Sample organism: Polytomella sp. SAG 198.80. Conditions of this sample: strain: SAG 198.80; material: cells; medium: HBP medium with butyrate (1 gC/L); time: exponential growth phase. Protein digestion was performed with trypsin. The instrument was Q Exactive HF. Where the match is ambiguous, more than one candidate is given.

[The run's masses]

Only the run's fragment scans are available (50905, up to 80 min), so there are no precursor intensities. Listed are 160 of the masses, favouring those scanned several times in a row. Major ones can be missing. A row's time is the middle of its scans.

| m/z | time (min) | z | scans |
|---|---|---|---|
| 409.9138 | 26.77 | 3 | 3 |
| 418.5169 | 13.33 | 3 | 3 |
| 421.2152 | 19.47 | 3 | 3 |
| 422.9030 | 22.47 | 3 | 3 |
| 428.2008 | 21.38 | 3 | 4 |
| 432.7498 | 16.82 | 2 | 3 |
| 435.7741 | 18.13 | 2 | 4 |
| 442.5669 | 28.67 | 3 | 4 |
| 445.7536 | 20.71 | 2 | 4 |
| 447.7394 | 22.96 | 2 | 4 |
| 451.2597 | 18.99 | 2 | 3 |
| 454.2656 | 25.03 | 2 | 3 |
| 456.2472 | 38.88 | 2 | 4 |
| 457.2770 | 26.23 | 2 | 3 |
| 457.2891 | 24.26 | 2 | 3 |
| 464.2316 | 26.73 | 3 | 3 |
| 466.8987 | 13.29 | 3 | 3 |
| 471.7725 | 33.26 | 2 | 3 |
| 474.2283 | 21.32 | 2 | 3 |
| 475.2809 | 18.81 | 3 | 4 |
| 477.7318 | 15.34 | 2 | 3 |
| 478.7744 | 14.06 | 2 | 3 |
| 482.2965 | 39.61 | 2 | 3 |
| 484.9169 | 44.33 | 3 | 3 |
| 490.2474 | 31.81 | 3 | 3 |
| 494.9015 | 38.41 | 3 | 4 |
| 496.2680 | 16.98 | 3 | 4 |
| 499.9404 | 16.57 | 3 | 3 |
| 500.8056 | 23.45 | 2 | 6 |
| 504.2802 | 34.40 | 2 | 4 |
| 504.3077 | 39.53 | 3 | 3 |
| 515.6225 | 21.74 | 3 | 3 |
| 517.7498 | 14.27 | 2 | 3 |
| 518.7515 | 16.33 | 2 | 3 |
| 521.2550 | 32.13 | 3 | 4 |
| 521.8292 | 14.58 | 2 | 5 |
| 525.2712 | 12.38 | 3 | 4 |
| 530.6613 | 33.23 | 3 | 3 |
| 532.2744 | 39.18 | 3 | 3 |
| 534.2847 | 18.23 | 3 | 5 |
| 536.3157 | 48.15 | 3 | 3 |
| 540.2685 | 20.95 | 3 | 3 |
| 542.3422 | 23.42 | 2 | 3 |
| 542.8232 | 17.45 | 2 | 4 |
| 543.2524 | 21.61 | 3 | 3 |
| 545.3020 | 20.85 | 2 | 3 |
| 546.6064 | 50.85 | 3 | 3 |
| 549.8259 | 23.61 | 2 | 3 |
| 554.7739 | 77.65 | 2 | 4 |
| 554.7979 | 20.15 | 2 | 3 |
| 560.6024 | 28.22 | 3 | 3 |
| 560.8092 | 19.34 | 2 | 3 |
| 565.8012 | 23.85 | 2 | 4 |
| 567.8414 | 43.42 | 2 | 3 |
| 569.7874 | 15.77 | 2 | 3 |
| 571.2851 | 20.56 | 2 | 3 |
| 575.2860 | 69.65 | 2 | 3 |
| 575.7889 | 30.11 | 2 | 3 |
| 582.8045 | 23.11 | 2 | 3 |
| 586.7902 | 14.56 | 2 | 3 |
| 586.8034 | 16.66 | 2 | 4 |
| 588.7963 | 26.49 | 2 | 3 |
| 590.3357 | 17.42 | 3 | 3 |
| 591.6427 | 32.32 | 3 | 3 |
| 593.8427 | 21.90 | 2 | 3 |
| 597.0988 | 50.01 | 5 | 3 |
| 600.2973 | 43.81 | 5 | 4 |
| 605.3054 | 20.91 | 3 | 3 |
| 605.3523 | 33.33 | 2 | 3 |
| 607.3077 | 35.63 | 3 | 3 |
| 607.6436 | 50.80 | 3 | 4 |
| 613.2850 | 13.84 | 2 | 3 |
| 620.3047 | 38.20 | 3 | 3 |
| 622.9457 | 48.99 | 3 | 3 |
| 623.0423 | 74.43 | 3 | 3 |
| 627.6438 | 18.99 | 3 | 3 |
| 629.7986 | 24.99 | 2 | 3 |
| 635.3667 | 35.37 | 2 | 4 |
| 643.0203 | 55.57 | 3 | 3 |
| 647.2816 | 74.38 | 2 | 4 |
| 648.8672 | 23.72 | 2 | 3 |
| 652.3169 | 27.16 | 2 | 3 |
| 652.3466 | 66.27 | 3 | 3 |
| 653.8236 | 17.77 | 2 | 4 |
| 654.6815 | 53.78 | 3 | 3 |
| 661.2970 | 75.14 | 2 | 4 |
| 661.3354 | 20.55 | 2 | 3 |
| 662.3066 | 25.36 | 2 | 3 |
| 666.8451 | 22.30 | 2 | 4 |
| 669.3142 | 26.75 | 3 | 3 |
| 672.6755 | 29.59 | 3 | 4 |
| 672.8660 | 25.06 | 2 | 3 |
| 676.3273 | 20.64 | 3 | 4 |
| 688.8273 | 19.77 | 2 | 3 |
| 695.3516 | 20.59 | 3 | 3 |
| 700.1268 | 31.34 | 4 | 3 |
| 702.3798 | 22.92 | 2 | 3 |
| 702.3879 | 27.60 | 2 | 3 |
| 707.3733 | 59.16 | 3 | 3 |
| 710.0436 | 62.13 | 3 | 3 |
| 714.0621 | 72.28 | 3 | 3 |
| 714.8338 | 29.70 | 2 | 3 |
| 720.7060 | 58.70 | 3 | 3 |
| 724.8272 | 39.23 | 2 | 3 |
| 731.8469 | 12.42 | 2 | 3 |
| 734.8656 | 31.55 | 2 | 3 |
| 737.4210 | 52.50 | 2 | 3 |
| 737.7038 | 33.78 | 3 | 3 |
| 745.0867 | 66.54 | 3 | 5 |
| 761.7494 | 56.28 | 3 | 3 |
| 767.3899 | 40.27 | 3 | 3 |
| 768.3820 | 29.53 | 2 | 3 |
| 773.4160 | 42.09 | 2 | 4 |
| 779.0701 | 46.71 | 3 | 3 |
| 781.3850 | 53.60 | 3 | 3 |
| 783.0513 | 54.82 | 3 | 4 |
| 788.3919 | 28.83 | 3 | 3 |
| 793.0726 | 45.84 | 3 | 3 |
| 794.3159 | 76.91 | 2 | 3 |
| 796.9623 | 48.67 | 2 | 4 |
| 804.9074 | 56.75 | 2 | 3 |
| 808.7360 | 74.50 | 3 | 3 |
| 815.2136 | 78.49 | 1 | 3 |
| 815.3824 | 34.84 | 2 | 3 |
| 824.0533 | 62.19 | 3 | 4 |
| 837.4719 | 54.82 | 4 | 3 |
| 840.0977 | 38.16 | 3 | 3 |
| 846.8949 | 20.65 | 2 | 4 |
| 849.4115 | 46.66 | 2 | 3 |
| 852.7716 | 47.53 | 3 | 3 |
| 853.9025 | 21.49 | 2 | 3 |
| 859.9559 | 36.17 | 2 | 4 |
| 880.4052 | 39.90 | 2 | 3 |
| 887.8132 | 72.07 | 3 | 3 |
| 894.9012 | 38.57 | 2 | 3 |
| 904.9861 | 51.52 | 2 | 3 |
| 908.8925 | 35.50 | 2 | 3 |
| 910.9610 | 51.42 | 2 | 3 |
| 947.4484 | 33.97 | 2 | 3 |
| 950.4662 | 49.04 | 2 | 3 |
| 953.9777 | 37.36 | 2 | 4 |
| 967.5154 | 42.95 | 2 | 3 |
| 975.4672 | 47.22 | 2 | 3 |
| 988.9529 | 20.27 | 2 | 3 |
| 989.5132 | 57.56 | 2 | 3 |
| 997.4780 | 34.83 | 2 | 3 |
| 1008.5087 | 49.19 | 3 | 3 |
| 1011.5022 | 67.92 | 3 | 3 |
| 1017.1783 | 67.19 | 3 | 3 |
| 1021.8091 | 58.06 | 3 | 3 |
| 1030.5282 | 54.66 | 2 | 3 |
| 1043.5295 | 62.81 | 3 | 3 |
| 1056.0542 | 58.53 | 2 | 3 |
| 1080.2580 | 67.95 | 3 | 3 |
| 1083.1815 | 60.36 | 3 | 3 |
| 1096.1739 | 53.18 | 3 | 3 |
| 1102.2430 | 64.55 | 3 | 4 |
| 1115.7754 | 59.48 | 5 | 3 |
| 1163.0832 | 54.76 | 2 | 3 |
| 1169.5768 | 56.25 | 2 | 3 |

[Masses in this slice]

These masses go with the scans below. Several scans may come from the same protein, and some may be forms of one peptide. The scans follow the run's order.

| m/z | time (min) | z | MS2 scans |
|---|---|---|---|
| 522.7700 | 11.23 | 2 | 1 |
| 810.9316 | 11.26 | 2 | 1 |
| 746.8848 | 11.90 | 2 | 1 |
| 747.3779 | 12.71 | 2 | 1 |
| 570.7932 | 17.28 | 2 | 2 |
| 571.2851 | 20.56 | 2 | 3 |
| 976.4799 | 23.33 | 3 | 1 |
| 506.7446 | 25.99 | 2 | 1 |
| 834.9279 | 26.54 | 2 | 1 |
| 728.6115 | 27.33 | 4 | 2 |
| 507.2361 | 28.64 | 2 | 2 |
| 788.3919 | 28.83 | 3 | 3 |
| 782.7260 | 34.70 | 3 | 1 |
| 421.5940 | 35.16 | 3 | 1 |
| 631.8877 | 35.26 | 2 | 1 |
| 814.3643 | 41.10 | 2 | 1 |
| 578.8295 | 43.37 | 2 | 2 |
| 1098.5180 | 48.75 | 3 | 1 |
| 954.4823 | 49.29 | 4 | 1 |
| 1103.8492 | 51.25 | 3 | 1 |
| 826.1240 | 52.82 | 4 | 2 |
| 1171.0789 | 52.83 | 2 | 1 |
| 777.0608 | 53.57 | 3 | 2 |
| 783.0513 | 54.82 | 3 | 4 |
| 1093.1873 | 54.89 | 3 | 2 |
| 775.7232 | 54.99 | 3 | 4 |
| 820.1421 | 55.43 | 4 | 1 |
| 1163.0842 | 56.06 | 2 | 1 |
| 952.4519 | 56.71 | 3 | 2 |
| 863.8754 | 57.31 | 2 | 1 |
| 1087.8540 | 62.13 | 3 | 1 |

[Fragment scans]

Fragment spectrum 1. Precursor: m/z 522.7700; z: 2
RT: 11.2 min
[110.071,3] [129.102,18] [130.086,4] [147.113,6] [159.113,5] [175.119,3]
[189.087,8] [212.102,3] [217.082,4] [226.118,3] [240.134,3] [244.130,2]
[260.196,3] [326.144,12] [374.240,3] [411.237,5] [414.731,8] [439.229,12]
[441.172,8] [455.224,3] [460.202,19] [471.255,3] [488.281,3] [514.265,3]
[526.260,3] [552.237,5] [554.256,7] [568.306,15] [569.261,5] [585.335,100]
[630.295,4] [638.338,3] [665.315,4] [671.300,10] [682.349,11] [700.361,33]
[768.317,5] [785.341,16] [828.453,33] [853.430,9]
Fragment ions:
- y5, 585.335
- y7, 828.453
- y6, 700.361
- b4, 460.202
- y1-H2O, 129.102
- b7, 785.341
- y5-NH3, 568.306
- int. PNN, 326.144
- int. PNNI, 439.229
- y6-H2O, 682.349
- b6, 671.300
- y7++, 414.731
- int. DPNN, 441.172
- a2, 189.087
- y1, 147.113
- b7-NH3, 768.317
- y1-NH3, 130.086
- b2, 217.082
- y4, 488.281
- y3, 374.240
- int. PN, 212.102
- y4-NH3, 471.255
- y2, 260.196
- int. KDPN, 455.224
- int. KD, 244.130
Suggested sequence: SEKDPNNIK (confidence 0.99)

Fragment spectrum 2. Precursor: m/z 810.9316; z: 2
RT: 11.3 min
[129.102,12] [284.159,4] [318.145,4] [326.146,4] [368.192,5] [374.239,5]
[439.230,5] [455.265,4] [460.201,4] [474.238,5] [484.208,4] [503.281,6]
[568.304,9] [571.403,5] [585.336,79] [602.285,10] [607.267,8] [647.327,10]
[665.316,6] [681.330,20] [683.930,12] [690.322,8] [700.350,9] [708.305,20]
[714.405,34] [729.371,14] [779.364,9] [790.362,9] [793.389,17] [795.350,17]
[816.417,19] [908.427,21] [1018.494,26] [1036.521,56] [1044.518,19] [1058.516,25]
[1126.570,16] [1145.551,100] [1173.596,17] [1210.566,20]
Relative to scan 1, the neutral mass is about 576.32 Da heavier. Shared peaks include that scan's y3, y5 and y6. Moved by the same mass: scan 1's b2 to 793.389 (b7 here), b4 to 1036.521 (b9 here).
Fragment ions:
- y5, 585.336
- b9, 1036.521
- b9-H2O, 1018.494
- b12++, 681.330
- y9, 1044.518
- y10-H2O, 1173.596
- b7, 793.389
- b13-NH3++, 729.371
- y1-H2O, 129.102
- b6-NH3, 647.327
- y5-NH3, 568.304
- y6, 700.350
- y3, 374.239
- int. SEKD, 460.201
Suggested sequence: KISTFSEKDPNNIK (confidence 0.90)

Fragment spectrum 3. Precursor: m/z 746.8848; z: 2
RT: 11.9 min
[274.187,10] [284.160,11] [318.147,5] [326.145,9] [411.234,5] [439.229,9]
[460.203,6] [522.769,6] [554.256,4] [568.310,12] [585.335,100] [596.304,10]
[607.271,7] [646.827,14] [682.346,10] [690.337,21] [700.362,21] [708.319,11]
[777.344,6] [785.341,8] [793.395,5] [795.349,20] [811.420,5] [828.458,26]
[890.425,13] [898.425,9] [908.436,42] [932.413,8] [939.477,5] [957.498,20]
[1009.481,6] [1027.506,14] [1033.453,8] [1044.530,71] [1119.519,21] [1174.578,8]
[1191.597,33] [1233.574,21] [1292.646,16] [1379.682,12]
Against scan 2, this peptide measures about 128.09 Da lighter. Shared peaks include that scan's y5, y6 and y9. Shifted by that mass: scan 2's b9 to 908.436 (b8 here).
Fragment ions:
- y5, 585.335
- y9, 1044.530
- b8, 908.436
- y10, 1191.597
- y7, 828.458
- b11, 1233.574
- y6, 700.362
- y12++, 690.337
- y8, 957.498
- y11, 1292.646
- y9-NH3, 1027.506
- y11++, 646.827
- b8-H2O, 890.425
- y12, 1379.682
- y5-NH3, 568.310
- b3-H2O, 284.160
- y6-H2O, 682.346
- y10++, 596.304
- int. PNN, 326.145
- int. PNNI, 439.229
- y10-NH3, 1174.578
- y9++, 522.769
- int. SEKD, 460.203
Suggested sequence: ISTFSEKDPNNIK (confidence 0.99)

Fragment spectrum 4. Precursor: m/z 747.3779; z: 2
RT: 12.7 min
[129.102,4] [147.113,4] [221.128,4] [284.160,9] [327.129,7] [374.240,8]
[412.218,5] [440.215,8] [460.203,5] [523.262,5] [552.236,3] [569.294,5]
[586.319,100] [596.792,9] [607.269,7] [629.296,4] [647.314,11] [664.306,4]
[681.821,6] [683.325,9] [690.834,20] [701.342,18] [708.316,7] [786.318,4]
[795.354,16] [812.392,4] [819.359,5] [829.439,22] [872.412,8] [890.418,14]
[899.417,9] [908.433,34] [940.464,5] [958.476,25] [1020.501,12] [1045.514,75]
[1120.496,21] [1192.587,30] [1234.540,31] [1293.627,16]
Compared with scan 3, the neutral mass is about 0.99 Da heavier. Recurring here: scan 3's b8. Shifted by that mass: scan 3's b11 to 1234.540, y5 to 586.319, y6 to 701.342, y7 to 829.439, y8 to 958.476.
Fragment ions:
- y5, 586.319
- y9, 1045.514
- b8, 908.433
- b11, 1234.540
- y10, 1192.587
- y8, 958.476
- y7, 829.439
- b10, 1120.496
- y12++, 690.834
- y6, 701.342
- y11, 1293.627
- b8-H2O, 890.418
- y11++, 647.314
- y6-H2O, 683.325
- b3-H2O, 284.160
- y10++, 596.792
- y3, 374.240
- int. PN[+0.9840]NI, 440.215
- int. PN[+0.9840]N, 327.129
- y12-H2O++, 681.821
- y8-H2O, 940.464
- int. SEKD, 460.203
- y5-NH3, 569.294
- y9++, 523.262
- y1-H2O, 129.102
- y1, 147.113
Suggested sequence: ISTFSEKDPN[+0.9840]NIK (confidence 0.95)

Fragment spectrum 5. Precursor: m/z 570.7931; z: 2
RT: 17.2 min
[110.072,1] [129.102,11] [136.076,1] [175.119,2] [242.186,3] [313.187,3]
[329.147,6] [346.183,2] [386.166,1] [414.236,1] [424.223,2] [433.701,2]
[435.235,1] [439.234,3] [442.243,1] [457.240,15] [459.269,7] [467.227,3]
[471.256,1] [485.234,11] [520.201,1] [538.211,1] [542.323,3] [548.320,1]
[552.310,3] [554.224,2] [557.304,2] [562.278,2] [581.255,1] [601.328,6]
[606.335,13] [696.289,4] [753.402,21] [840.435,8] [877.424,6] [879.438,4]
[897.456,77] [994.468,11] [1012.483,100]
Fragment ions:
- y9, 1012.483
- y8, 897.456
- y6, 753.402
- y5, 606.335
- y9-H2O, 994.468
- y7, 840.435
- y4, 459.269
- y8-H2O, 879.438
- y3, 346.183
- y1, 175.119
- prec-NH3++, 562.278
- y4-NH3, 442.243
Suggested sequence: KDGSFFINGR (confidence 0.99)

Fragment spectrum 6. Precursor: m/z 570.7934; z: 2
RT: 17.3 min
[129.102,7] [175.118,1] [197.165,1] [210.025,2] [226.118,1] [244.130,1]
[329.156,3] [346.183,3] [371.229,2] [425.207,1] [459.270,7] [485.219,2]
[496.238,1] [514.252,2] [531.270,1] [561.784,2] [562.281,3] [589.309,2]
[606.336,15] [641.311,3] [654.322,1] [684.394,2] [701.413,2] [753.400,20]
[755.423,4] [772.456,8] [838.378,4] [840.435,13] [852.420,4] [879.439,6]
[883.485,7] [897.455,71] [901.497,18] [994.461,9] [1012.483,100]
The same precursor as scan 5 and at about the same time. Shared peaks include scan 5's y1, y3, y4, y5, y6, y7, y8 and y9.
Fragment ions:
- y9, 1012.483
- y8, 897.455
- y6, 753.400
- y5, 606.336
- y7, 840.435
- y9-H2O, 994.461
- y4, 459.270
- y8-H2O, 879.439
- y3, 346.183
- prec-NH3++, 562.281
- y3-NH3, 329.156
- y5-NH3, 589.309
- prec-H2O++, 561.784
- y1, 175.118
- b2-H2O, 226.118
- b2, 244.130
Suggested sequence: KDGSFFINGR (confidence 0.99)

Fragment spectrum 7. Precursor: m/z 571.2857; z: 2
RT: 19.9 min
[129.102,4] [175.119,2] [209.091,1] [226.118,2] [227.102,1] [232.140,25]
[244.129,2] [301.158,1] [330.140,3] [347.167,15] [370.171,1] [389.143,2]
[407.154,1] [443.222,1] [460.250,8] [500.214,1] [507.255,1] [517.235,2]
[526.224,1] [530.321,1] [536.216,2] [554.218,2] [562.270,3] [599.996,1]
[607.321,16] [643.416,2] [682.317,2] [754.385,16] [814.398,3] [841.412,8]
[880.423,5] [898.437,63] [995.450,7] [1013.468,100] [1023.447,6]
Relative to scan 6, this peptide measures about 0.98 Da heavier. The peaks in common include that scan's b2 and y1. Shifted by that mass: that scan's y3 to 347.167, y4 to 460.250, y5 to 607.321, y6 to 754.385, y7 to 841.412.
Fragment ions:
- y9, 1013.468
- y8, 898.437
- y2, 232.140
- y5, 607.321
- y6, 754.385
- y3, 347.167
- y4, 460.250
- y7, 841.412
- y9-H2O, 995.450
- y8-H2O, 880.423
- y3-NH3, 330.140
- b6, 682.317
- y1, 175.119
- b2-H2O, 226.118
- b5-H2O, 517.235
- b2, 244.129
- y4-NH3, 443.222
- b2-NH3, 227.102
- b4-H2O, 370.171
- int. DGSF, 407.154
Suggested sequence: KDGSFFIN[+0.9840]GR (confidence 0.98)

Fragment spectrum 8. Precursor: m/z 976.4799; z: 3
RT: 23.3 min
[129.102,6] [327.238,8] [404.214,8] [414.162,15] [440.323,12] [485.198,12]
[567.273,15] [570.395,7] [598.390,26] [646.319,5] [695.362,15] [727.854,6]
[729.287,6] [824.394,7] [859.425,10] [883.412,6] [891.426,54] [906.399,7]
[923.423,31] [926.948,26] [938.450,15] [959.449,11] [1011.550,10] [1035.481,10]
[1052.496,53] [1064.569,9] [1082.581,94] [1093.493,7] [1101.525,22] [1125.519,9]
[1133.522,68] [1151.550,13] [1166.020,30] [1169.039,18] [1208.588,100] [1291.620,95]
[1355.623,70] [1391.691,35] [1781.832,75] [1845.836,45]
Fragment ions:
- y11, 1208.588
- y12-CH4SO, 1291.620
- b11, 1082.581
- y12, 1355.623
- y16-CH4SO++, 891.426
- y9, 1052.496
- y16, 1845.836
- y16++, 923.423
- b6, 598.390
- y6, 695.362
- y5, 567.273
- int. PSND, 414.162
- y8, 938.450
- y10, 1151.550
- b4, 440.323
- int. PSNDA, 485.198
- y9-NH3, 1035.481
- b10, 1011.550
- b11-H2O, 1064.569
- y4, 404.214
- b3, 327.238
- a6, 570.395
- y1-H2O, 129.102
- y13++, 727.854
Suggested sequence: KVVISAPSNDAPM[+15.9949]FVM[+15.9949]GVNNEKYDAAK (confidence 0.99)

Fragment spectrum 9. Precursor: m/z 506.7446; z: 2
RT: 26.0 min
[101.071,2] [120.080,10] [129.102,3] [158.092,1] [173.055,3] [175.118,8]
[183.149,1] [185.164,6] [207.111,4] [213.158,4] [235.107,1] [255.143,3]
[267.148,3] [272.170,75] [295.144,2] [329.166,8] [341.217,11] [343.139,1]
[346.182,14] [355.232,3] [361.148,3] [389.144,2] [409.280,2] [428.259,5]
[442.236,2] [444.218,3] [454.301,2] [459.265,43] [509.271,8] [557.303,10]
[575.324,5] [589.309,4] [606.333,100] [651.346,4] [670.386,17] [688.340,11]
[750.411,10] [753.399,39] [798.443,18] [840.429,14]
Compared with scan 5, the neutral mass is about 128.10 Da lighter. Recurring here: that scan's y1, y3, y4, y5, y6 and y7.
Fragment ions:
- y5, 606.333
- y4, 459.265
- y6, 753.399
- y7, 840.429
- y3, 346.182
- immonium F, 120.080
- y1, 175.118
- int. SF-CO, 207.111
- y5-NH3, 589.309
- b2, 173.055
- int. FF-CO, 267.148
- y4-NH3, 442.236
- b4-H2O, 389.144
- int. FF, 295.144
- y1-NH3, 158.092
- int. SF, 235.107
Suggested sequence: DGSFFINGR (confidence 0.99)
Apparently also in the isolation window: VLQLIGDPR/2 at m/z 505.80, with b2 213.158, y2 272.170, b3 341.217, y4 444.218, b4 454.301, y5 557.303, y6 670.386, y7 798.443

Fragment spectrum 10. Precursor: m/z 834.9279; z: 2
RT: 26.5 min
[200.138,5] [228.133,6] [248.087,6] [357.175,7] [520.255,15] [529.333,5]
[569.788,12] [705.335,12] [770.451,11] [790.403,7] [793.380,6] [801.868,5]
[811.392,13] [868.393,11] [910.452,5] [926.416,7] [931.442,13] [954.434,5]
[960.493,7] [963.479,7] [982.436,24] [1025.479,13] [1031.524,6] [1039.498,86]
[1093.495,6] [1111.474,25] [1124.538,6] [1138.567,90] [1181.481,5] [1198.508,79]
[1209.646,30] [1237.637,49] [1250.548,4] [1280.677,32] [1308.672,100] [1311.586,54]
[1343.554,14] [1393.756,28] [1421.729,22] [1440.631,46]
Fragment ions:
- b12, 1308.672
- b10, 1138.567
- b9, 1039.498
- b11, 1237.637
- a12, 1280.677
- a11, 1209.646
- b9++, 520.255
- b7, 811.392
- b10++, 569.788
- int. IN, 228.133
- y2, 248.087
- b7-H2O, 793.380
- b8, 910.452
- int. IN-CO, 200.138
Suggested sequence: IAEERPDVEVVAIND (confidence 0.99)

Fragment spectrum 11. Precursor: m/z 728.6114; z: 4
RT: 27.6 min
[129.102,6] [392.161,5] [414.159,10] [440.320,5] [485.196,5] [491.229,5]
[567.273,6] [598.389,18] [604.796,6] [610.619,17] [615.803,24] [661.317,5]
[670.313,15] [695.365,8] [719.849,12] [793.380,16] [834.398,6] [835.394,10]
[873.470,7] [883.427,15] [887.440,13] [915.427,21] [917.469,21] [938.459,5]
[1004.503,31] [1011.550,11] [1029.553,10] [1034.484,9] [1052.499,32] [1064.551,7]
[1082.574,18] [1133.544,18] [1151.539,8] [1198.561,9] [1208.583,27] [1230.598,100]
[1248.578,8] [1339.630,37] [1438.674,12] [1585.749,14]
Relative to scan 8, this peptide measures about 16.00 Da lighter. Shared peaks include scan 8's b6, b10, b11, y5, y6, y8, y9 and y11. Moved by the same mass, divided by the ion's charge: scan 8's y12 to 1339.630, y13++ to 719.849, y16++ to 915.427.
Fragment ions:
- y12, 1339.630
- y9, 1052.499
- y11, 1208.583
- y16++, 915.427
- b6, 598.389
- b11, 1082.574
- y10-H2O, 1133.544
- y16+++, 610.619
- y14++, 793.380
- y16-CH4SO++, 883.427
- y12++, 670.313
- y14, 1585.749
- y13++, 719.849
- y13, 1438.674
- b10, 1011.550
- int. PSND, 414.159
- y9-H2O, 1034.484
- y6, 695.365
- b11-H2O, 1064.551
- y11++, 604.796
- y1-H2O, 129.102
- y5, 567.273
- y8, 938.459
- int. PSNDA, 485.196
- int. PM[+15.9949]F, 392.161
- y12-H2O++, 661.317
- int. PM[+15.9949]FV, 491.229
- b4, 440.320
Suggested sequence: KVVISAPSNDAPM[+15.9949]FVMGVNNEKYDAAK (confidence 0.90)

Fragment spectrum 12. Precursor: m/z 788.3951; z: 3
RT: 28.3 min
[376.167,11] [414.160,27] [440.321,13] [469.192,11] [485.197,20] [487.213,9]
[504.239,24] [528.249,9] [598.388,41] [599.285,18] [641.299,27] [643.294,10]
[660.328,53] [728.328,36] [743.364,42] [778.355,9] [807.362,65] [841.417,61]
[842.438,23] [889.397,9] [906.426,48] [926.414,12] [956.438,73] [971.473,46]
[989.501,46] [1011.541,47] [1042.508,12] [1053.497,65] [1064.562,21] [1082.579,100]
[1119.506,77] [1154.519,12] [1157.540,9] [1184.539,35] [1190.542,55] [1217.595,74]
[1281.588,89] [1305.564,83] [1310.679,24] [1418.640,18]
Against scan 11, the neutral mass is about 548.25 Da lighter. Recurring here: scan 11's b4, b6, b10 and b11. Shifted by that mass, divided by the ion's charge: that scan's y9 to 504.239 (y4 here), y11 to 660.328 (y6 here), y16++ to 641.299 (y11++ here).
Fragment ions:
- b11, 1082.579
- y11, 1281.588
- y11-CH4SO, 1217.595
- y7, 807.362
- y9, 1053.497
- y6, 660.328
- y8, 906.426
- b10, 1011.541
- y9-CH4SO, 989.501
- y7-CH4SO, 743.364
- b6, 598.388
- y10, 1184.539
- int. PSND, 414.160
- y11++, 641.299
- b13, 1310.679
- y4, 504.239
- y8-CH4SO, 842.438
- b11-H2O, 1064.562
- int. PSNDA, 485.197
- b4, 440.321
- int. PMF, 376.167
- y8-NH3, 889.397
- y4-NH3, 487.213
Suggested sequence: KVVISAPSNDAPMFVM[+15.9949]GVNNEK (confidence 0.90)

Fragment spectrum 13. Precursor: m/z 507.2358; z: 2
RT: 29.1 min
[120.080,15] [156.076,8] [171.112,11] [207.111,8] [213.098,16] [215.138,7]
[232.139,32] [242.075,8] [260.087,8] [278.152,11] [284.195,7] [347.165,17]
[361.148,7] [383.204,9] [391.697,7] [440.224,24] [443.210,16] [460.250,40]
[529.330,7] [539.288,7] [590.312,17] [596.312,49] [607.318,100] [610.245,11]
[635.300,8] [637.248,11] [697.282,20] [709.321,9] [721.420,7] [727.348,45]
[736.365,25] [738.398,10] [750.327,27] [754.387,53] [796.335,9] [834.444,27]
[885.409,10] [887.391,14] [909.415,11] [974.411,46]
Relative to scan 9, this peptide measures about 0.98 Da heavier. Moved by the same mass: that scan's y3 to 347.165, y4 to 460.250, y5 to 607.318, y6 to 754.387.
Fragment ions:
- y5, 607.318
- y6, 754.387
- y4, 460.250
- y2, 232.139
- y3, 347.165
- immonium F, 120.080
- b3, 260.087
- b3-H2O, 242.075
Suggested sequence: DGSFFIN[+0.9840]GR (confidence 0.99)

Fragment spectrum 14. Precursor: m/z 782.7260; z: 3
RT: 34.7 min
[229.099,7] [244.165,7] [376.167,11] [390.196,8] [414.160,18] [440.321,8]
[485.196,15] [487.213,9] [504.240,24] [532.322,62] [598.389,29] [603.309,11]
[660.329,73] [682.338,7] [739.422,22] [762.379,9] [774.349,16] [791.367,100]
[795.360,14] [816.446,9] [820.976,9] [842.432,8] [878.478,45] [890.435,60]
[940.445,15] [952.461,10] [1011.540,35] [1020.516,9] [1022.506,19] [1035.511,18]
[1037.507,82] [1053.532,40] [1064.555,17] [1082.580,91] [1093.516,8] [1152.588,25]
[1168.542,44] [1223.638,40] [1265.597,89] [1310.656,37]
Fragment ions: -
Suggested sequence: no peptide assigned

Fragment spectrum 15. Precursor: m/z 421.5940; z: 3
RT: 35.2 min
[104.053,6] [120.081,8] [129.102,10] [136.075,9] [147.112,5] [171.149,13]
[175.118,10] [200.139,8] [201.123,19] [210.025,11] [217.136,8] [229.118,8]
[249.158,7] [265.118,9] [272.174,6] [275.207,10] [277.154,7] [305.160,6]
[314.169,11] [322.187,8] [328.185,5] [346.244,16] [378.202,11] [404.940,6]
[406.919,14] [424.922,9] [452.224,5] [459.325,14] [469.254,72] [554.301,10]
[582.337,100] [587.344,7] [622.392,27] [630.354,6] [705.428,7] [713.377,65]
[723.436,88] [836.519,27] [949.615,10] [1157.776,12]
Fragment ions:
- y6, 723.436
- y7, 836.519
- y5, 622.392
- y3, 346.244
- y4, 459.325
- a2, 171.149
- b3, 314.169
- int. ITY, 378.202
- y1-H2O, 129.102
- y2, 275.207
- immonium Y, 136.075
- y6-H2O, 705.428
- int. VDL, 328.185
- y1, 147.112
Suggested sequence: VVDLITYIAKK (confidence 0.99)

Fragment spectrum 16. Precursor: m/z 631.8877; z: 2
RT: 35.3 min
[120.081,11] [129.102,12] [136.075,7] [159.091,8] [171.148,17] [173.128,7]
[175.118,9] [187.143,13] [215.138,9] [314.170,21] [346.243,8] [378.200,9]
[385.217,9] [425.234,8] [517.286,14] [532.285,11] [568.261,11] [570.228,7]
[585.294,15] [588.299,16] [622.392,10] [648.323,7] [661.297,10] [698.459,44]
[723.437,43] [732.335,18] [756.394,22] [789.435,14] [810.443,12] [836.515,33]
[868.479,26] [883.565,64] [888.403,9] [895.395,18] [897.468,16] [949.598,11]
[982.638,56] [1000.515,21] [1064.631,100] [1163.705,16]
Same neutral mass as scan 15, in a different charge state and at about the same time. Recurring here: scan 15's b3, y3, y5, y6 and y7.
Fragment ions:
- y9, 1064.631
- y6, 723.437
- y7, 836.515
- b3, 314.170
- a2, 171.148
- y10, 1163.705
- y1-H2O, 129.102
- y8, 949.598
- y5, 622.392
- int. ITY, 378.200
- y3, 346.243
- immonium Y, 136.075
Suggested sequence: VVDLITYIAKK (confidence 0.99)

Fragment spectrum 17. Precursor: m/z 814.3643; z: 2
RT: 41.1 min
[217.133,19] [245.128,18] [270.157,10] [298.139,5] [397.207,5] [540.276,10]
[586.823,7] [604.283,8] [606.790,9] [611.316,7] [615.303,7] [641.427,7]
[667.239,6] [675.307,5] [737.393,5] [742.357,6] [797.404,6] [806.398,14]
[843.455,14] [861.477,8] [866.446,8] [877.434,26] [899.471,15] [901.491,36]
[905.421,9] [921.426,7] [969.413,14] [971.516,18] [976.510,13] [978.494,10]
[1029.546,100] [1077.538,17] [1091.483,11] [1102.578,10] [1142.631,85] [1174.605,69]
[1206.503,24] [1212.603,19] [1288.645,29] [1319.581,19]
Fragment ions:
- a2, 217.133
- b2, 245.128
- y7, 969.413
- y9-CH4SO, 1091.483
- y7-CH4SO, 905.421
- y4, 604.283
- y5-CH4SO, 611.316
- y6-CH4SO, 742.357
- y5, 675.307
Suggested sequence: PFIDGEYMAYM[+15.9949]FK (confidence 0.65)

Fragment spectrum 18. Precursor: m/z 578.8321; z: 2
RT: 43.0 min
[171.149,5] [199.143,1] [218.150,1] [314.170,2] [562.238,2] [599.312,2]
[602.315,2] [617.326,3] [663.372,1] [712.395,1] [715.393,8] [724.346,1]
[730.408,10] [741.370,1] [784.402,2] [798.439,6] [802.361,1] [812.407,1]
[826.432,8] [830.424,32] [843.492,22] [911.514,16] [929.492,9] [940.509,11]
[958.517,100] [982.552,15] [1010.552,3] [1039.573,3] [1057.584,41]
Fragment ions: -
Suggested sequence: unassigned

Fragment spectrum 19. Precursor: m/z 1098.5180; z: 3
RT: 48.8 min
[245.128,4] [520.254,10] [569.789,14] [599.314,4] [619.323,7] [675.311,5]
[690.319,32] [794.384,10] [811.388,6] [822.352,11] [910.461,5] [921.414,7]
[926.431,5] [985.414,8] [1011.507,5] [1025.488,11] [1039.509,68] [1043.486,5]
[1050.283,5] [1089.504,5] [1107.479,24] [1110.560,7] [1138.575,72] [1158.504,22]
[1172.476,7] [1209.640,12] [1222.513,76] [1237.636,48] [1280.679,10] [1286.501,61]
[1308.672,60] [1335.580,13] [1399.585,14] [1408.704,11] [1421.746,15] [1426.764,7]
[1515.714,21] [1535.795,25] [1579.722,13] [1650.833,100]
Against scan 10, this peptide measures about 1624.69 Da heavier. Recurring here: scan 10's b7, b8, b9, b9++, b10, b10++, b11 and b12.
Fragment ions:
- b15, 1650.833
- b10, 1138.575
- b9, 1039.509
- y10, 1286.501
- b12, 1308.672
- b11, 1237.636
- b14, 1535.795
- y9-CH4SO, 1107.479
- b13, 1421.746
- b10++, 569.789
- y11, 1399.585
- y11-CH4SO, 1335.580
- a11, 1209.640
- y6, 822.352
- a12, 1280.679
- b9++, 520.254
- y7, 985.414
- b11++, 619.323
- y7-CH4SO, 921.414
- b7, 811.388
- a9, 1011.507
- y5, 675.311
- b8, 910.461
- b5, 599.314
- int. PF, 245.128
Suggested sequence: IAEERPDVEVVAINDPFIDGEYM[+15.9949]AYM[+15.9949]FK (confidence 0.99)

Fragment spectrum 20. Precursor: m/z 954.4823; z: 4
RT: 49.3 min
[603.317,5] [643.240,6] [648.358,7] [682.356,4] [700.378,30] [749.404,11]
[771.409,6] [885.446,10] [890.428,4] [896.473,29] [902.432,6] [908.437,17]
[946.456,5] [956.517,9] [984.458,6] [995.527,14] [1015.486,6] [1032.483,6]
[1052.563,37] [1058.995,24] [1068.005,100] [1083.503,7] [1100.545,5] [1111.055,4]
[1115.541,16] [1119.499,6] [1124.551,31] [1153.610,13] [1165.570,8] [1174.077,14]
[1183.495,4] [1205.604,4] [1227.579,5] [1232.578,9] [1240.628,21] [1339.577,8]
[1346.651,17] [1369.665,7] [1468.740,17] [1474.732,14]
Fragment ions:
- b20++, 1068.005
- y10, 1052.563
- b21++, 1124.551
- y8, 896.473
- b20-H2O++, 1058.995
- y12, 1240.628
- b8, 908.437
- b12, 1346.651
- y14, 1468.740
- b21-H2O++, 1115.541
- y9, 995.527
- b13, 1474.732
- b22++, 1174.077
- y11, 1153.610
- y7, 749.404
- b22-NH3++, 1165.570
- y13, 1369.665
- y6, 648.358
- b16-NH3++, 902.432
- b17++, 946.456
- b8-H2O, 890.428
- y34+++, 1205.604
Suggested sequence: ISTFSEKDPNNIKW[+15.9949]GSAGADIVVESTGVFTTLDTAK (confidence 0.35)

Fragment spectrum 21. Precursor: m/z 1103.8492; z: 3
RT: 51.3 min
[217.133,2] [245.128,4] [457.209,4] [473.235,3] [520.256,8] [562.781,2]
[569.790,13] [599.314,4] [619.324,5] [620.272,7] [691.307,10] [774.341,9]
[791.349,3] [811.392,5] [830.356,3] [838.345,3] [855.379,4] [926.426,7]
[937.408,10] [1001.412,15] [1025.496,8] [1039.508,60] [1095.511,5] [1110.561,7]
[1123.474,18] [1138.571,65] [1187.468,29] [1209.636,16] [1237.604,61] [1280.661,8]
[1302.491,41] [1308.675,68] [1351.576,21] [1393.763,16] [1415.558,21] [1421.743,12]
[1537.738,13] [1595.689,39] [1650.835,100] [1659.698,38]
Relative to scan 19, this peptide measures about 15.99 Da heavier. Shared peaks include scan 19's b9, b9++, b10, b10++, b11++, b12, b13 and b15. Moved by the same mass: scan 19's y5 to 691.307, y6 to 838.345, y7 to 1001.412, y10 to 1302.491, y11 to 1415.558.
Fragment ions:
- b15, 1650.835
- b12, 1308.675
- b10, 1138.571
- b9, 1039.508
- y10, 1302.491
- y13, 1659.698
- y9, 1187.468
- y11, 1415.558
- y11-CH4SO, 1351.576
- y9-CH4SO, 1123.474
- a13, 1393.763
- y7, 1001.412
- b10++, 569.790
- b13, 1421.743
- y7-CH4SO, 937.408
- y5, 691.307
- y6-CH4SO, 774.341
- b9++, 520.256
- y4, 620.272
- b11++, 619.324
- b7, 811.392
- y3, 457.209
- int. PF, 245.128
- b5, 599.314
- int. DPFI, 473.235
- y6, 838.345
- y13++, 830.356
- int. PF-CO, 217.133
Suggested sequence: IAEERPDVEVVAINDPFIDGEYM[+15.9949]AYM[+31.9898]FK (confidence 0.90)

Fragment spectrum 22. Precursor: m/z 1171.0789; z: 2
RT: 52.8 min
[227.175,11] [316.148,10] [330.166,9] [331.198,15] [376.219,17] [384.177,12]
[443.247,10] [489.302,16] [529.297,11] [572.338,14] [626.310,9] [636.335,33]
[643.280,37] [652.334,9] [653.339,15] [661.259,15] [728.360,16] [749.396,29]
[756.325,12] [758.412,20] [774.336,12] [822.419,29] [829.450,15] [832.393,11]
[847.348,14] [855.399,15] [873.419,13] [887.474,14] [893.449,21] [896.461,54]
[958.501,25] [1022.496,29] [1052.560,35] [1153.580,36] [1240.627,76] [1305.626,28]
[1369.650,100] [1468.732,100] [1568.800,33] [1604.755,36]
Fragment ions:
- y14, 1468.732
- y13, 1369.650
- y12, 1240.627
- y8, 896.461
- y11, 1153.580
- y10, 1052.560
- y7, 749.396
- b9-H2O, 855.399
- b7, 661.259
- b9, 873.419
- b8-H2O, 756.325
- b8, 774.336
- y5-H2O, 529.297
- int. VES, 316.148
- int. TLD, 330.166
Suggested sequence: W[+15.9949]GSAGADIVVESTGVFTTLDTAK (confidence 0.35)

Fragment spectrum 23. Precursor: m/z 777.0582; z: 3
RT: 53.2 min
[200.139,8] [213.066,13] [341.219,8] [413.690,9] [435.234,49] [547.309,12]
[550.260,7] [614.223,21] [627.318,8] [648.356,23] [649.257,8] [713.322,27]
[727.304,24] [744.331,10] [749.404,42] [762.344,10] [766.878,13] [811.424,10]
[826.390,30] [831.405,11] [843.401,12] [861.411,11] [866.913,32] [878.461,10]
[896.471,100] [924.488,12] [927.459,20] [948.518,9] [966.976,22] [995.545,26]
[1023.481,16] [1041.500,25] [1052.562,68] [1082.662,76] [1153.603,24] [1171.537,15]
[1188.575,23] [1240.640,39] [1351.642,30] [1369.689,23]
Fragment ions:
- y8, 896.471
- y10, 1052.562
- y7, 749.404
- y12, 1240.640
- y9, 995.545
- y11, 1153.603
- y6, 648.356
- y13, 1369.689
- b9-H2O, 843.401
- y5, 547.309
- b9, 861.411
- b8, 762.344
- b8-H2O, 744.331
- y8-H2O, 878.461
- b7, 649.257
- y2-H2O, 200.139
Suggested sequence: W[+3.9949]GSAGADIVVESTGVFTTLDTAK (confidence 0.80)

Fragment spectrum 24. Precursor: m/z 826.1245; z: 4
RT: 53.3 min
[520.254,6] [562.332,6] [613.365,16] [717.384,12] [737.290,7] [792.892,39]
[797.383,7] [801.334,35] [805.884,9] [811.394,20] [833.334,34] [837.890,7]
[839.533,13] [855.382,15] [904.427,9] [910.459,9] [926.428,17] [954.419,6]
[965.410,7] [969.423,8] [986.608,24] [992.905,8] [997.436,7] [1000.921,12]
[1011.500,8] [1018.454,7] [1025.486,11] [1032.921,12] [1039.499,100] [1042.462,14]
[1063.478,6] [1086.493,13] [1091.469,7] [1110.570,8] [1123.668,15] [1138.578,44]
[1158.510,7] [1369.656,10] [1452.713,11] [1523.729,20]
Fragment ions:
- b9, 1039.499
- b10, 1138.578
- b7, 811.394
- y17++, 1032.921
- b8, 910.459
- a10, 1110.570
- y7, 969.423
- y16-CH4SO++, 965.410
- y16++, 997.436
- b15++, 837.890
- y27+++, 1063.478
- b9++, 520.254
Suggested sequence: IAEERPDVEVVAINDPFIDGEYM[+15.9949]AYMFK with an aluminium ion in place of three protons (+23.958 Da) (unlocalised) (confidence 0.20); or IAEERPDVEVVAINDPFIDGEYMAYM[+15.9949]FK with an aluminium ion in place of three protons (+23.958 Da) (unlocalised) (confidence 0.15)
Too few site-determining ions to place the modification firmly.

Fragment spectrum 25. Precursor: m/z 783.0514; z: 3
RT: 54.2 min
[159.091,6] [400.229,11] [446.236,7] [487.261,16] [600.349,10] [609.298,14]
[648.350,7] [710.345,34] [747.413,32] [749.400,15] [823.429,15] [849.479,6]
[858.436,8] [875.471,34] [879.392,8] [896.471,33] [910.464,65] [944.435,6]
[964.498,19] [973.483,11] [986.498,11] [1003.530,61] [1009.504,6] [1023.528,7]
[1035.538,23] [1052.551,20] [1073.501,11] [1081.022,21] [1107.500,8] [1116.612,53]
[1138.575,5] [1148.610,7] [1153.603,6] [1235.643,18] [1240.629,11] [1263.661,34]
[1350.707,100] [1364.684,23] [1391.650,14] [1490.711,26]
Fragment ions:
- y8, 896.471
- y10-NH3, 1035.538
- y22++, 1081.022
- y10, 1052.551
- y7, 749.400
- y12, 1240.629
- y19++, 973.483
- b11, 1107.500
- b9, 879.392
- y6, 648.350
- immonium W, 159.091
- y11, 1153.603
Suggested sequence: WGSAGADIVVESTGVFTTLDTAK plus a sodium ion in place of a proton (+21.982 Da), site not determined (confidence 0.40)

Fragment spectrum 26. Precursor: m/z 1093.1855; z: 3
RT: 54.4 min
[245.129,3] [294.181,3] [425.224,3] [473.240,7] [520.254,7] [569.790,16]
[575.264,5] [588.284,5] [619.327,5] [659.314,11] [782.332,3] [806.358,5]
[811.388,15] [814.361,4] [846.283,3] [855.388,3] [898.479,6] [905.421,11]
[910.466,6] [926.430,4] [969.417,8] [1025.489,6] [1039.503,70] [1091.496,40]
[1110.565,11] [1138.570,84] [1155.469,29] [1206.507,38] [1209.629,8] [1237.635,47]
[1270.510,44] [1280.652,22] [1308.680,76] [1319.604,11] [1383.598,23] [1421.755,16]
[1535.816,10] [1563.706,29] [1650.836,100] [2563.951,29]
Against scan 19, this peptide measures about 16.00 Da lighter. Shared peaks include scan 19's b10, b10++, b11, b11++, b12, b13, b14 and b15. Moved by the same mass: that scan's y5 to 659.314, y6 to 806.358, y7 to 969.417, y10 to 1270.510, y11 to 1383.598.
Fragment ions:
- b15, 1650.836
- b10, 1138.570
- b12, 1308.680
- b9, 1039.503
- b11, 1237.635
- y10, 1270.510
- y10-CH4SO, 1206.507
- y9, 1155.469
- y13-CH4SO, 1563.706
- y11, 1383.598
- b10++, 569.790
- b13, 1421.755
- b7, 811.388
- y7-CH4SO, 905.421
- y11-CH4SO, 1319.604
- y5, 659.314
- b14, 1535.816
- y7, 969.417
- int. DPFI, 473.240
- b9++, 520.254
- b8, 910.466
- y6, 806.358
- y4, 588.284
- b11++, 619.327
- y13++, 814.361
- y3, 425.224
- int. PF, 245.129
- y2, 294.181
Suggested sequence: IAEERPDVEVVAINDPFIDGEYM[+15.9949]AYMFK (confidence 0.99)

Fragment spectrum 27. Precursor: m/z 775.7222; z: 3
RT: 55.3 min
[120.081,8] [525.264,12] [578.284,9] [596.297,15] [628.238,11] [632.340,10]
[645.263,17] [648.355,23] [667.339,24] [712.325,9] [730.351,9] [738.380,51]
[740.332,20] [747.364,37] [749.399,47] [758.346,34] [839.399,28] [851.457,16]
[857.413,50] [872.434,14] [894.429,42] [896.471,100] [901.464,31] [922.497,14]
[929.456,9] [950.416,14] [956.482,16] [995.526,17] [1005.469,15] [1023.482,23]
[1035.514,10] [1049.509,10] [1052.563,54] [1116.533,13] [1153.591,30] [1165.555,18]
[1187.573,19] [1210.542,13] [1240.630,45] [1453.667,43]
Fragment ions:
- y8, 896.471
- y10, 1052.563
- b9, 857.413
- y7, 749.399
- y12, 1240.630
- b8, 758.346
- b9-H2O, 839.399
- y6, 648.355
- b8-H2O, 740.332
- b7, 645.263
- y9, 995.526
- b10, 956.482
- a8, 730.351
- immonium F, 120.081
Suggested sequence: WGSAGADIVVESTGVFTTLDTAK (confidence 0.99)

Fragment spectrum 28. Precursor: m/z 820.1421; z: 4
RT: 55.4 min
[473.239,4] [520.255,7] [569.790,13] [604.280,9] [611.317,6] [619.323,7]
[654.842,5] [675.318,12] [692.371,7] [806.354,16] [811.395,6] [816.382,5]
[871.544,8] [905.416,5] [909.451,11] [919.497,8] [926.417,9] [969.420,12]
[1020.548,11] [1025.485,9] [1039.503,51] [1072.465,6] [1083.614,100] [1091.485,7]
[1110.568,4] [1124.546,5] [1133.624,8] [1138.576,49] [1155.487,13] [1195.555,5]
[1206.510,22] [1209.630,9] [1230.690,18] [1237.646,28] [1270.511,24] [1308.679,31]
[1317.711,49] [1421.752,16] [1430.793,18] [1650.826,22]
The same neutral mass as scan 26, at another charge. A modification may sit on another residue here, which would move the fragments between the two sites. The peaks in common include that scan's b11++, b12, b13, b15, y6, y7, y9 and y10.
Fragment ions:
- b9, 1039.503
- b10, 1138.576
- b12, 1308.679
- b11, 1237.646
- y10, 1270.511
- y10-CH4SO, 1206.510
- b15, 1650.826
- b13, 1421.752
- y6, 806.354
- b10++, 569.790
- y9, 1155.487
- y7, 969.420
- y5, 675.318
- y4, 604.280
- b11++, 619.323
- y9-CH4SO, 1091.485
- b9++, 520.255
- b7, 811.395
- y5-CH4SO, 611.317
- b12++, 654.842
- y7-CH4SO, 905.416
- int. DPFI, 473.239
Suggested sequence: IAEERPDVEVVAINDPFIDGEYMAYM[+15.9949]FK (confidence 0.90)

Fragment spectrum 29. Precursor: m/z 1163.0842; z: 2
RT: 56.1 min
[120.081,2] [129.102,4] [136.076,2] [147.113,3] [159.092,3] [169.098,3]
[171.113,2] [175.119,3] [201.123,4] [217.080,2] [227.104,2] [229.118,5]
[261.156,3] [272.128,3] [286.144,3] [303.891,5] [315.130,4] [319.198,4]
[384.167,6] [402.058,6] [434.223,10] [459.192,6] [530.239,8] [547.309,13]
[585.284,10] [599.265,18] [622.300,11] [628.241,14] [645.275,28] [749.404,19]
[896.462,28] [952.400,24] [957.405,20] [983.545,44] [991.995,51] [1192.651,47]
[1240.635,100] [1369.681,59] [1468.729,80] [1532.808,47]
The same neutral mass as scan 27, in a different charge state. The peaks in common include scan 27's b7, y7, y8 and y12.
Fragment ions:
- y12, 1240.635
- y14, 1468.729
- y13, 1369.681
- y8, 896.462
- b7, 645.275
- y7, 749.404
- y5, 547.309
- y4, 434.223
- b6, 530.239
- b4-H2O, 384.167
- b5, 459.192
- int. DI, 229.118
- y2-NH3, 201.123
- int. AGAD, 315.130
- y1-H2O, 129.102
- y3, 319.198
- immonium W, 159.092
- y1, 147.113
- int. ES, 217.080
- immonium F, 120.081
Suggested sequence: WGSAGADIVVESTGVFTTLDTAK (confidence 0.99)

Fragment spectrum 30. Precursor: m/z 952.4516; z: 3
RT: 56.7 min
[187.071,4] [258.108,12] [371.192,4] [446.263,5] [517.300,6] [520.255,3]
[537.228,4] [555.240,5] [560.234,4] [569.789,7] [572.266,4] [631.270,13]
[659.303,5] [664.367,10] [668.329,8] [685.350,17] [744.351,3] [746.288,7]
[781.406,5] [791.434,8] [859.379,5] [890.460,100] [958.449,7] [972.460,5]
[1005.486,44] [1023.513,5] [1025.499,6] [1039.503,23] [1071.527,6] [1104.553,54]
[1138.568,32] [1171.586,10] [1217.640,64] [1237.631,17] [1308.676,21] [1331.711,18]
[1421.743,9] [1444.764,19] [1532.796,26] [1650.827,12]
Against scan 10, the neutral mass is about 1186.49 Da heavier. Shared peaks include scan 10's b9, b9++, b10, b10++, b11 and b12.
Fragment ions:
- b10, 1138.568
- b9, 1039.503
- b12, 1308.676
- b11, 1237.631
- b15, 1650.827
- b10++, 569.789
- int. PFIDGE, 659.303
- b9++, 520.255
Suggested sequence: IAEERPDVEVVAINDPFIDGEYMAY (confidence 0.90)

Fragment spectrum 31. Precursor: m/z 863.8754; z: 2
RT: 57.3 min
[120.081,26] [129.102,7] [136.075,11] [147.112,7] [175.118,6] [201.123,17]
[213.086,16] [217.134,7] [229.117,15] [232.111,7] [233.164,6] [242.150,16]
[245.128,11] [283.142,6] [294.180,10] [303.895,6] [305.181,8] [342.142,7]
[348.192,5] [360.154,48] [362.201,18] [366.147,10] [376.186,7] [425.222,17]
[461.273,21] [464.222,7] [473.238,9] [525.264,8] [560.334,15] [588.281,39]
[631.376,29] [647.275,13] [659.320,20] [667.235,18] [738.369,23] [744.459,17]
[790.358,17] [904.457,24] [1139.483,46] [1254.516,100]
Relative to scan 26, this peptide measures about 1550.80 Da lighter. Recurring here: scan 26's y2, y3, y4 and y5.
Fragment ions:
- y10, 1254.516
- b3, 360.154
- y4, 588.281
- immonium F, 120.081
- y5, 659.320
- y6, 790.358
- int. ID-CO, 201.123
- y3, 425.222
- b2, 213.086
- int. ID, 229.117
- immonium Y, 136.075
- int. PF, 245.128
- y2, 294.180
- int. YMA, 366.147
- b4, 473.238
- y1-H2O, 129.102
- b3-H2O, 342.142
- int. PF-CO, 217.134
- int. FID, 376.186
- y1, 147.112
Suggested sequence: DPFIDGEYMAYMFK (confidence 0.99)

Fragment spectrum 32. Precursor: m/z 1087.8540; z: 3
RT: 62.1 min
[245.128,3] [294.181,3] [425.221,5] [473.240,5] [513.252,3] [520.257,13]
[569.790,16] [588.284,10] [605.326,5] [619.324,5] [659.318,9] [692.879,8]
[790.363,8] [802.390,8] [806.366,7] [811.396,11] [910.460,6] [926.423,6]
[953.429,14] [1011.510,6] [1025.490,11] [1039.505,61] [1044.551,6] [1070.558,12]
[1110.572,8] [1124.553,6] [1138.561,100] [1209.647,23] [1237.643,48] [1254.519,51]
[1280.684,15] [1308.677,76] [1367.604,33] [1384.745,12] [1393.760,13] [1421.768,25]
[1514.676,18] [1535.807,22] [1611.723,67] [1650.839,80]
Relative to scan 26, this peptide measures about 15.99 Da lighter. Shared peaks include scan 26's b12, b13, b14, b15, y2, y3, y4 and y5. Shifted by that mass, divided by the ion's charge: scan 26's y6 to 790.363, y7 to 953.429, y10 to 1254.519, y11 to 1367.604, y13++ to 806.366.
Fragment ions:
- b15, 1650.839
- b12, 1308.677
- y13, 1611.723
- b9, 1039.505
- y10, 1254.519
- b11, 1237.643
- y11, 1367.604
- b13, 1421.768
- a11, 1209.647
- b14, 1535.807
- y12, 1514.676
- b10++, 569.790
- a12, 1280.684
- y7, 953.429
- b9++, 520.257
- a13, 1393.760
- b7, 811.396
- y4, 588.284
- y5, 659.318
- y6, 790.363
- y13++, 806.366
- a9, 1011.510
- b8, 910.460
- y3, 425.221
- b11++, 619.324
- int. DPFI, 473.240
- y2, 294.181
- int. PF, 245.128
Suggested sequence: IAEERPDVEVVAINDPFIDGEYMAYMFK (confidence 0.99)

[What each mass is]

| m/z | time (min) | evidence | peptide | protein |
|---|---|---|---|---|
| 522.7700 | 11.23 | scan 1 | SEKDPNNIK | Glyceraldehyde-3-phosphate dehydrogenase (A0A7S0V1G1) |
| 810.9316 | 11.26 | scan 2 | KISTFSEKDPNNIK | Glyceraldehyde-3-phosphate dehydrogenase (A0A7S0V1G1) |
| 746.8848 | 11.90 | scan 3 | ISTFSEKDPNNIK | Glyceraldehyde-3-phosphate dehydrogenase (A0A7S0V1G1) |
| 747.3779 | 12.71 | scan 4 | ISTFSEKDPN[+0.9840]NIK | Glyceraldehyde-3-phosphate dehydrogenase (A0A7S0V1G1) |
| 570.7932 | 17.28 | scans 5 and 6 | KDGSFFINGR | Glyceraldehyde-3-phosphate dehydrogenase (A0A7S0V1G1) |
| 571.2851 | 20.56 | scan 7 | KDGSFFIN[+0.9840]GR | Glyceraldehyde-3-phosphate dehydrogenase (A0A7S0V1G1) |
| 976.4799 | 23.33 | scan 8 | KVVISAPSNDAPM[+15.9949]FVM[+15.9949]GVNNEKYDAAK | Glyceraldehyde-3-phosphate dehydrogenase (A0A7S0V1G1) |
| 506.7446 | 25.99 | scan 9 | DGSFFINGR | Glyceraldehyde-3-phosphate dehydrogenase (A0A7S0V1G1) |
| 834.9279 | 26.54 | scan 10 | IAEERPDVEVVAIND | Glyceraldehyde-3-phosphate dehydrogenase (A0A7S0V1G1) |
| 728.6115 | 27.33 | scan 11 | KVVISAPSNDAPM[+15.9949]FVMGVNNEKYDAAK | Glyceraldehyde-3-phosphate dehydrogenase (A0A7S0V1G1) |
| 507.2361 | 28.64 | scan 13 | DGSFFIN[+0.9840]GR | Glyceraldehyde-3-phosphate dehydrogenase (A0A7S0V1G1) |
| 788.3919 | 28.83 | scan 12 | KVVISAPSNDAPMFVM[+15.9949]GVNNEK | Glyceraldehyde-3-phosphate dehydrogenase (A0A7S0V1G1) |
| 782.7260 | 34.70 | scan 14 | unlabelled | - |
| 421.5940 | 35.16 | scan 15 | VVDLITYIAKK | a variant or close relative of Glyceraldehyde-3-phosphate dehydrogenase (A0A7S0V1G1) |
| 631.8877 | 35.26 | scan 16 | VVDLITYIAKK | a variant or close relative of Glyceraldehyde-3-phosphate dehydrogenase (A0A7S0V1G1) |
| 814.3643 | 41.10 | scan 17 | PFIDGEYMAYM[+15.9949]FK (uncertain) | Glyceraldehyde-3-phosphate dehydrogenase (A0A7S0V1G1), if the peptide is right |
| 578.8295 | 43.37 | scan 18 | unlabelled | - |
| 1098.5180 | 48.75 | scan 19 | IAEERPDVEVVAINDPFIDGEYM[+15.9949]AYM[+15.9949]FK | Glyceraldehyde-3-phosphate dehydrogenase (A0A7S0V1G1) |
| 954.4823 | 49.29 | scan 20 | ISTFSEKDPNNIKW[+15.9949]GSAGADIVVESTGVFTTLDTAK (only a guess) | Glyceraldehyde-3-phosphate dehydrogenase (A0A7S0V1G1), if the peptide is right |
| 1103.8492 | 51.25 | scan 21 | IAEERPDVEVVAINDPFIDGEYM[+15.9949]AYM[+31.9898]FK | Glyceraldehyde-3-phosphate dehydrogenase (A0A7S0V1G1) |
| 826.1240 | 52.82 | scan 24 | IAEERPDVEVVAINDPFIDGEYM[+15.9949]AYMFK, carrying an aluminium ion in place of three protons (+23.958 Da) at an undetermined site (only a guess) | Glyceraldehyde-3-phosphate dehydrogenase (A0A7S0V1G1), if the peptide is right |
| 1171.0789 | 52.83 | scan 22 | W[+15.9949]GSAGADIVVESTGVFTTLDTAK (only a guess) | Glyceraldehyde-3-phosphate dehydrogenase (A0A7S0V1G1), if the peptide is right |
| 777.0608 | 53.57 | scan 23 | W[+3.9949]GSAGADIVVESTGVFTTLDTAK (uncertain) | Glyceraldehyde-3-phosphate dehydrogenase (A0A7S0V1G1), if the peptide is right |
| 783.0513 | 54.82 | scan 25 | WGSAGADIVVESTGVFTTLDTAK with a sodium ion in place of a proton (+21.982 Da); the site is not settled (only a guess) | Glyceraldehyde-3-phosphate dehydrogenase (A0A7S0V1G1), if the peptide is right |
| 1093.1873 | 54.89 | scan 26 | IAEERPDVEVVAINDPFIDGEYM[+15.9949]AYMFK | Glyceraldehyde-3-phosphate dehydrogenase (A0A7S0V1G1) |
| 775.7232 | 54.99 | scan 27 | WGSAGADIVVESTGVFTTLDTAK | Glyceraldehyde-3-phosphate dehydrogenase (A0A7S0V1G1) |
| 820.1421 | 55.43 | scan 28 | IAEERPDVEVVAINDPFIDGEYMAYM[+15.9949]FK | Glyceraldehyde-3-phosphate dehydrogenase (A0A7S0V1G1) |
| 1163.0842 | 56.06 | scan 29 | WGSAGADIVVESTGVFTTLDTAK | Glyceraldehyde-3-phosphate dehydrogenase (A0A7S0V1G1) |
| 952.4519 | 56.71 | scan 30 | IAEERPDVEVVAINDPFIDGEYMAY | Glyceraldehyde-3-phosphate dehydrogenase (A0A7S0V1G1) |
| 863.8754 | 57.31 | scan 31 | DPFIDGEYMAYMFK | Glyceraldehyde-3-phosphate dehydrogenase (A0A7S0V1G1) |
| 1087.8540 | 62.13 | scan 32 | IAEERPDVEVVAINDPFIDGEYMAYMFK | Glyceraldehyde-3-phosphate dehydrogenase (A0A7S0V1G1) |

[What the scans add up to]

- Scans 1, 2, 3, 4, 5, 6, 7, 8, 9, 10, 11, 12, 13, 15, 16, 19, 21, 26, 27, 28, 29, 30, 31 and 32: 13 peptides of Glyceraldehyde-3-phosphate dehydrogenase (PPAR00522_LOCUS9514, A0A7S0V1G1, Polytomella parva) or of its close relatives. Scans 17, 20, 22, 23, 24 and 25 may belong here too.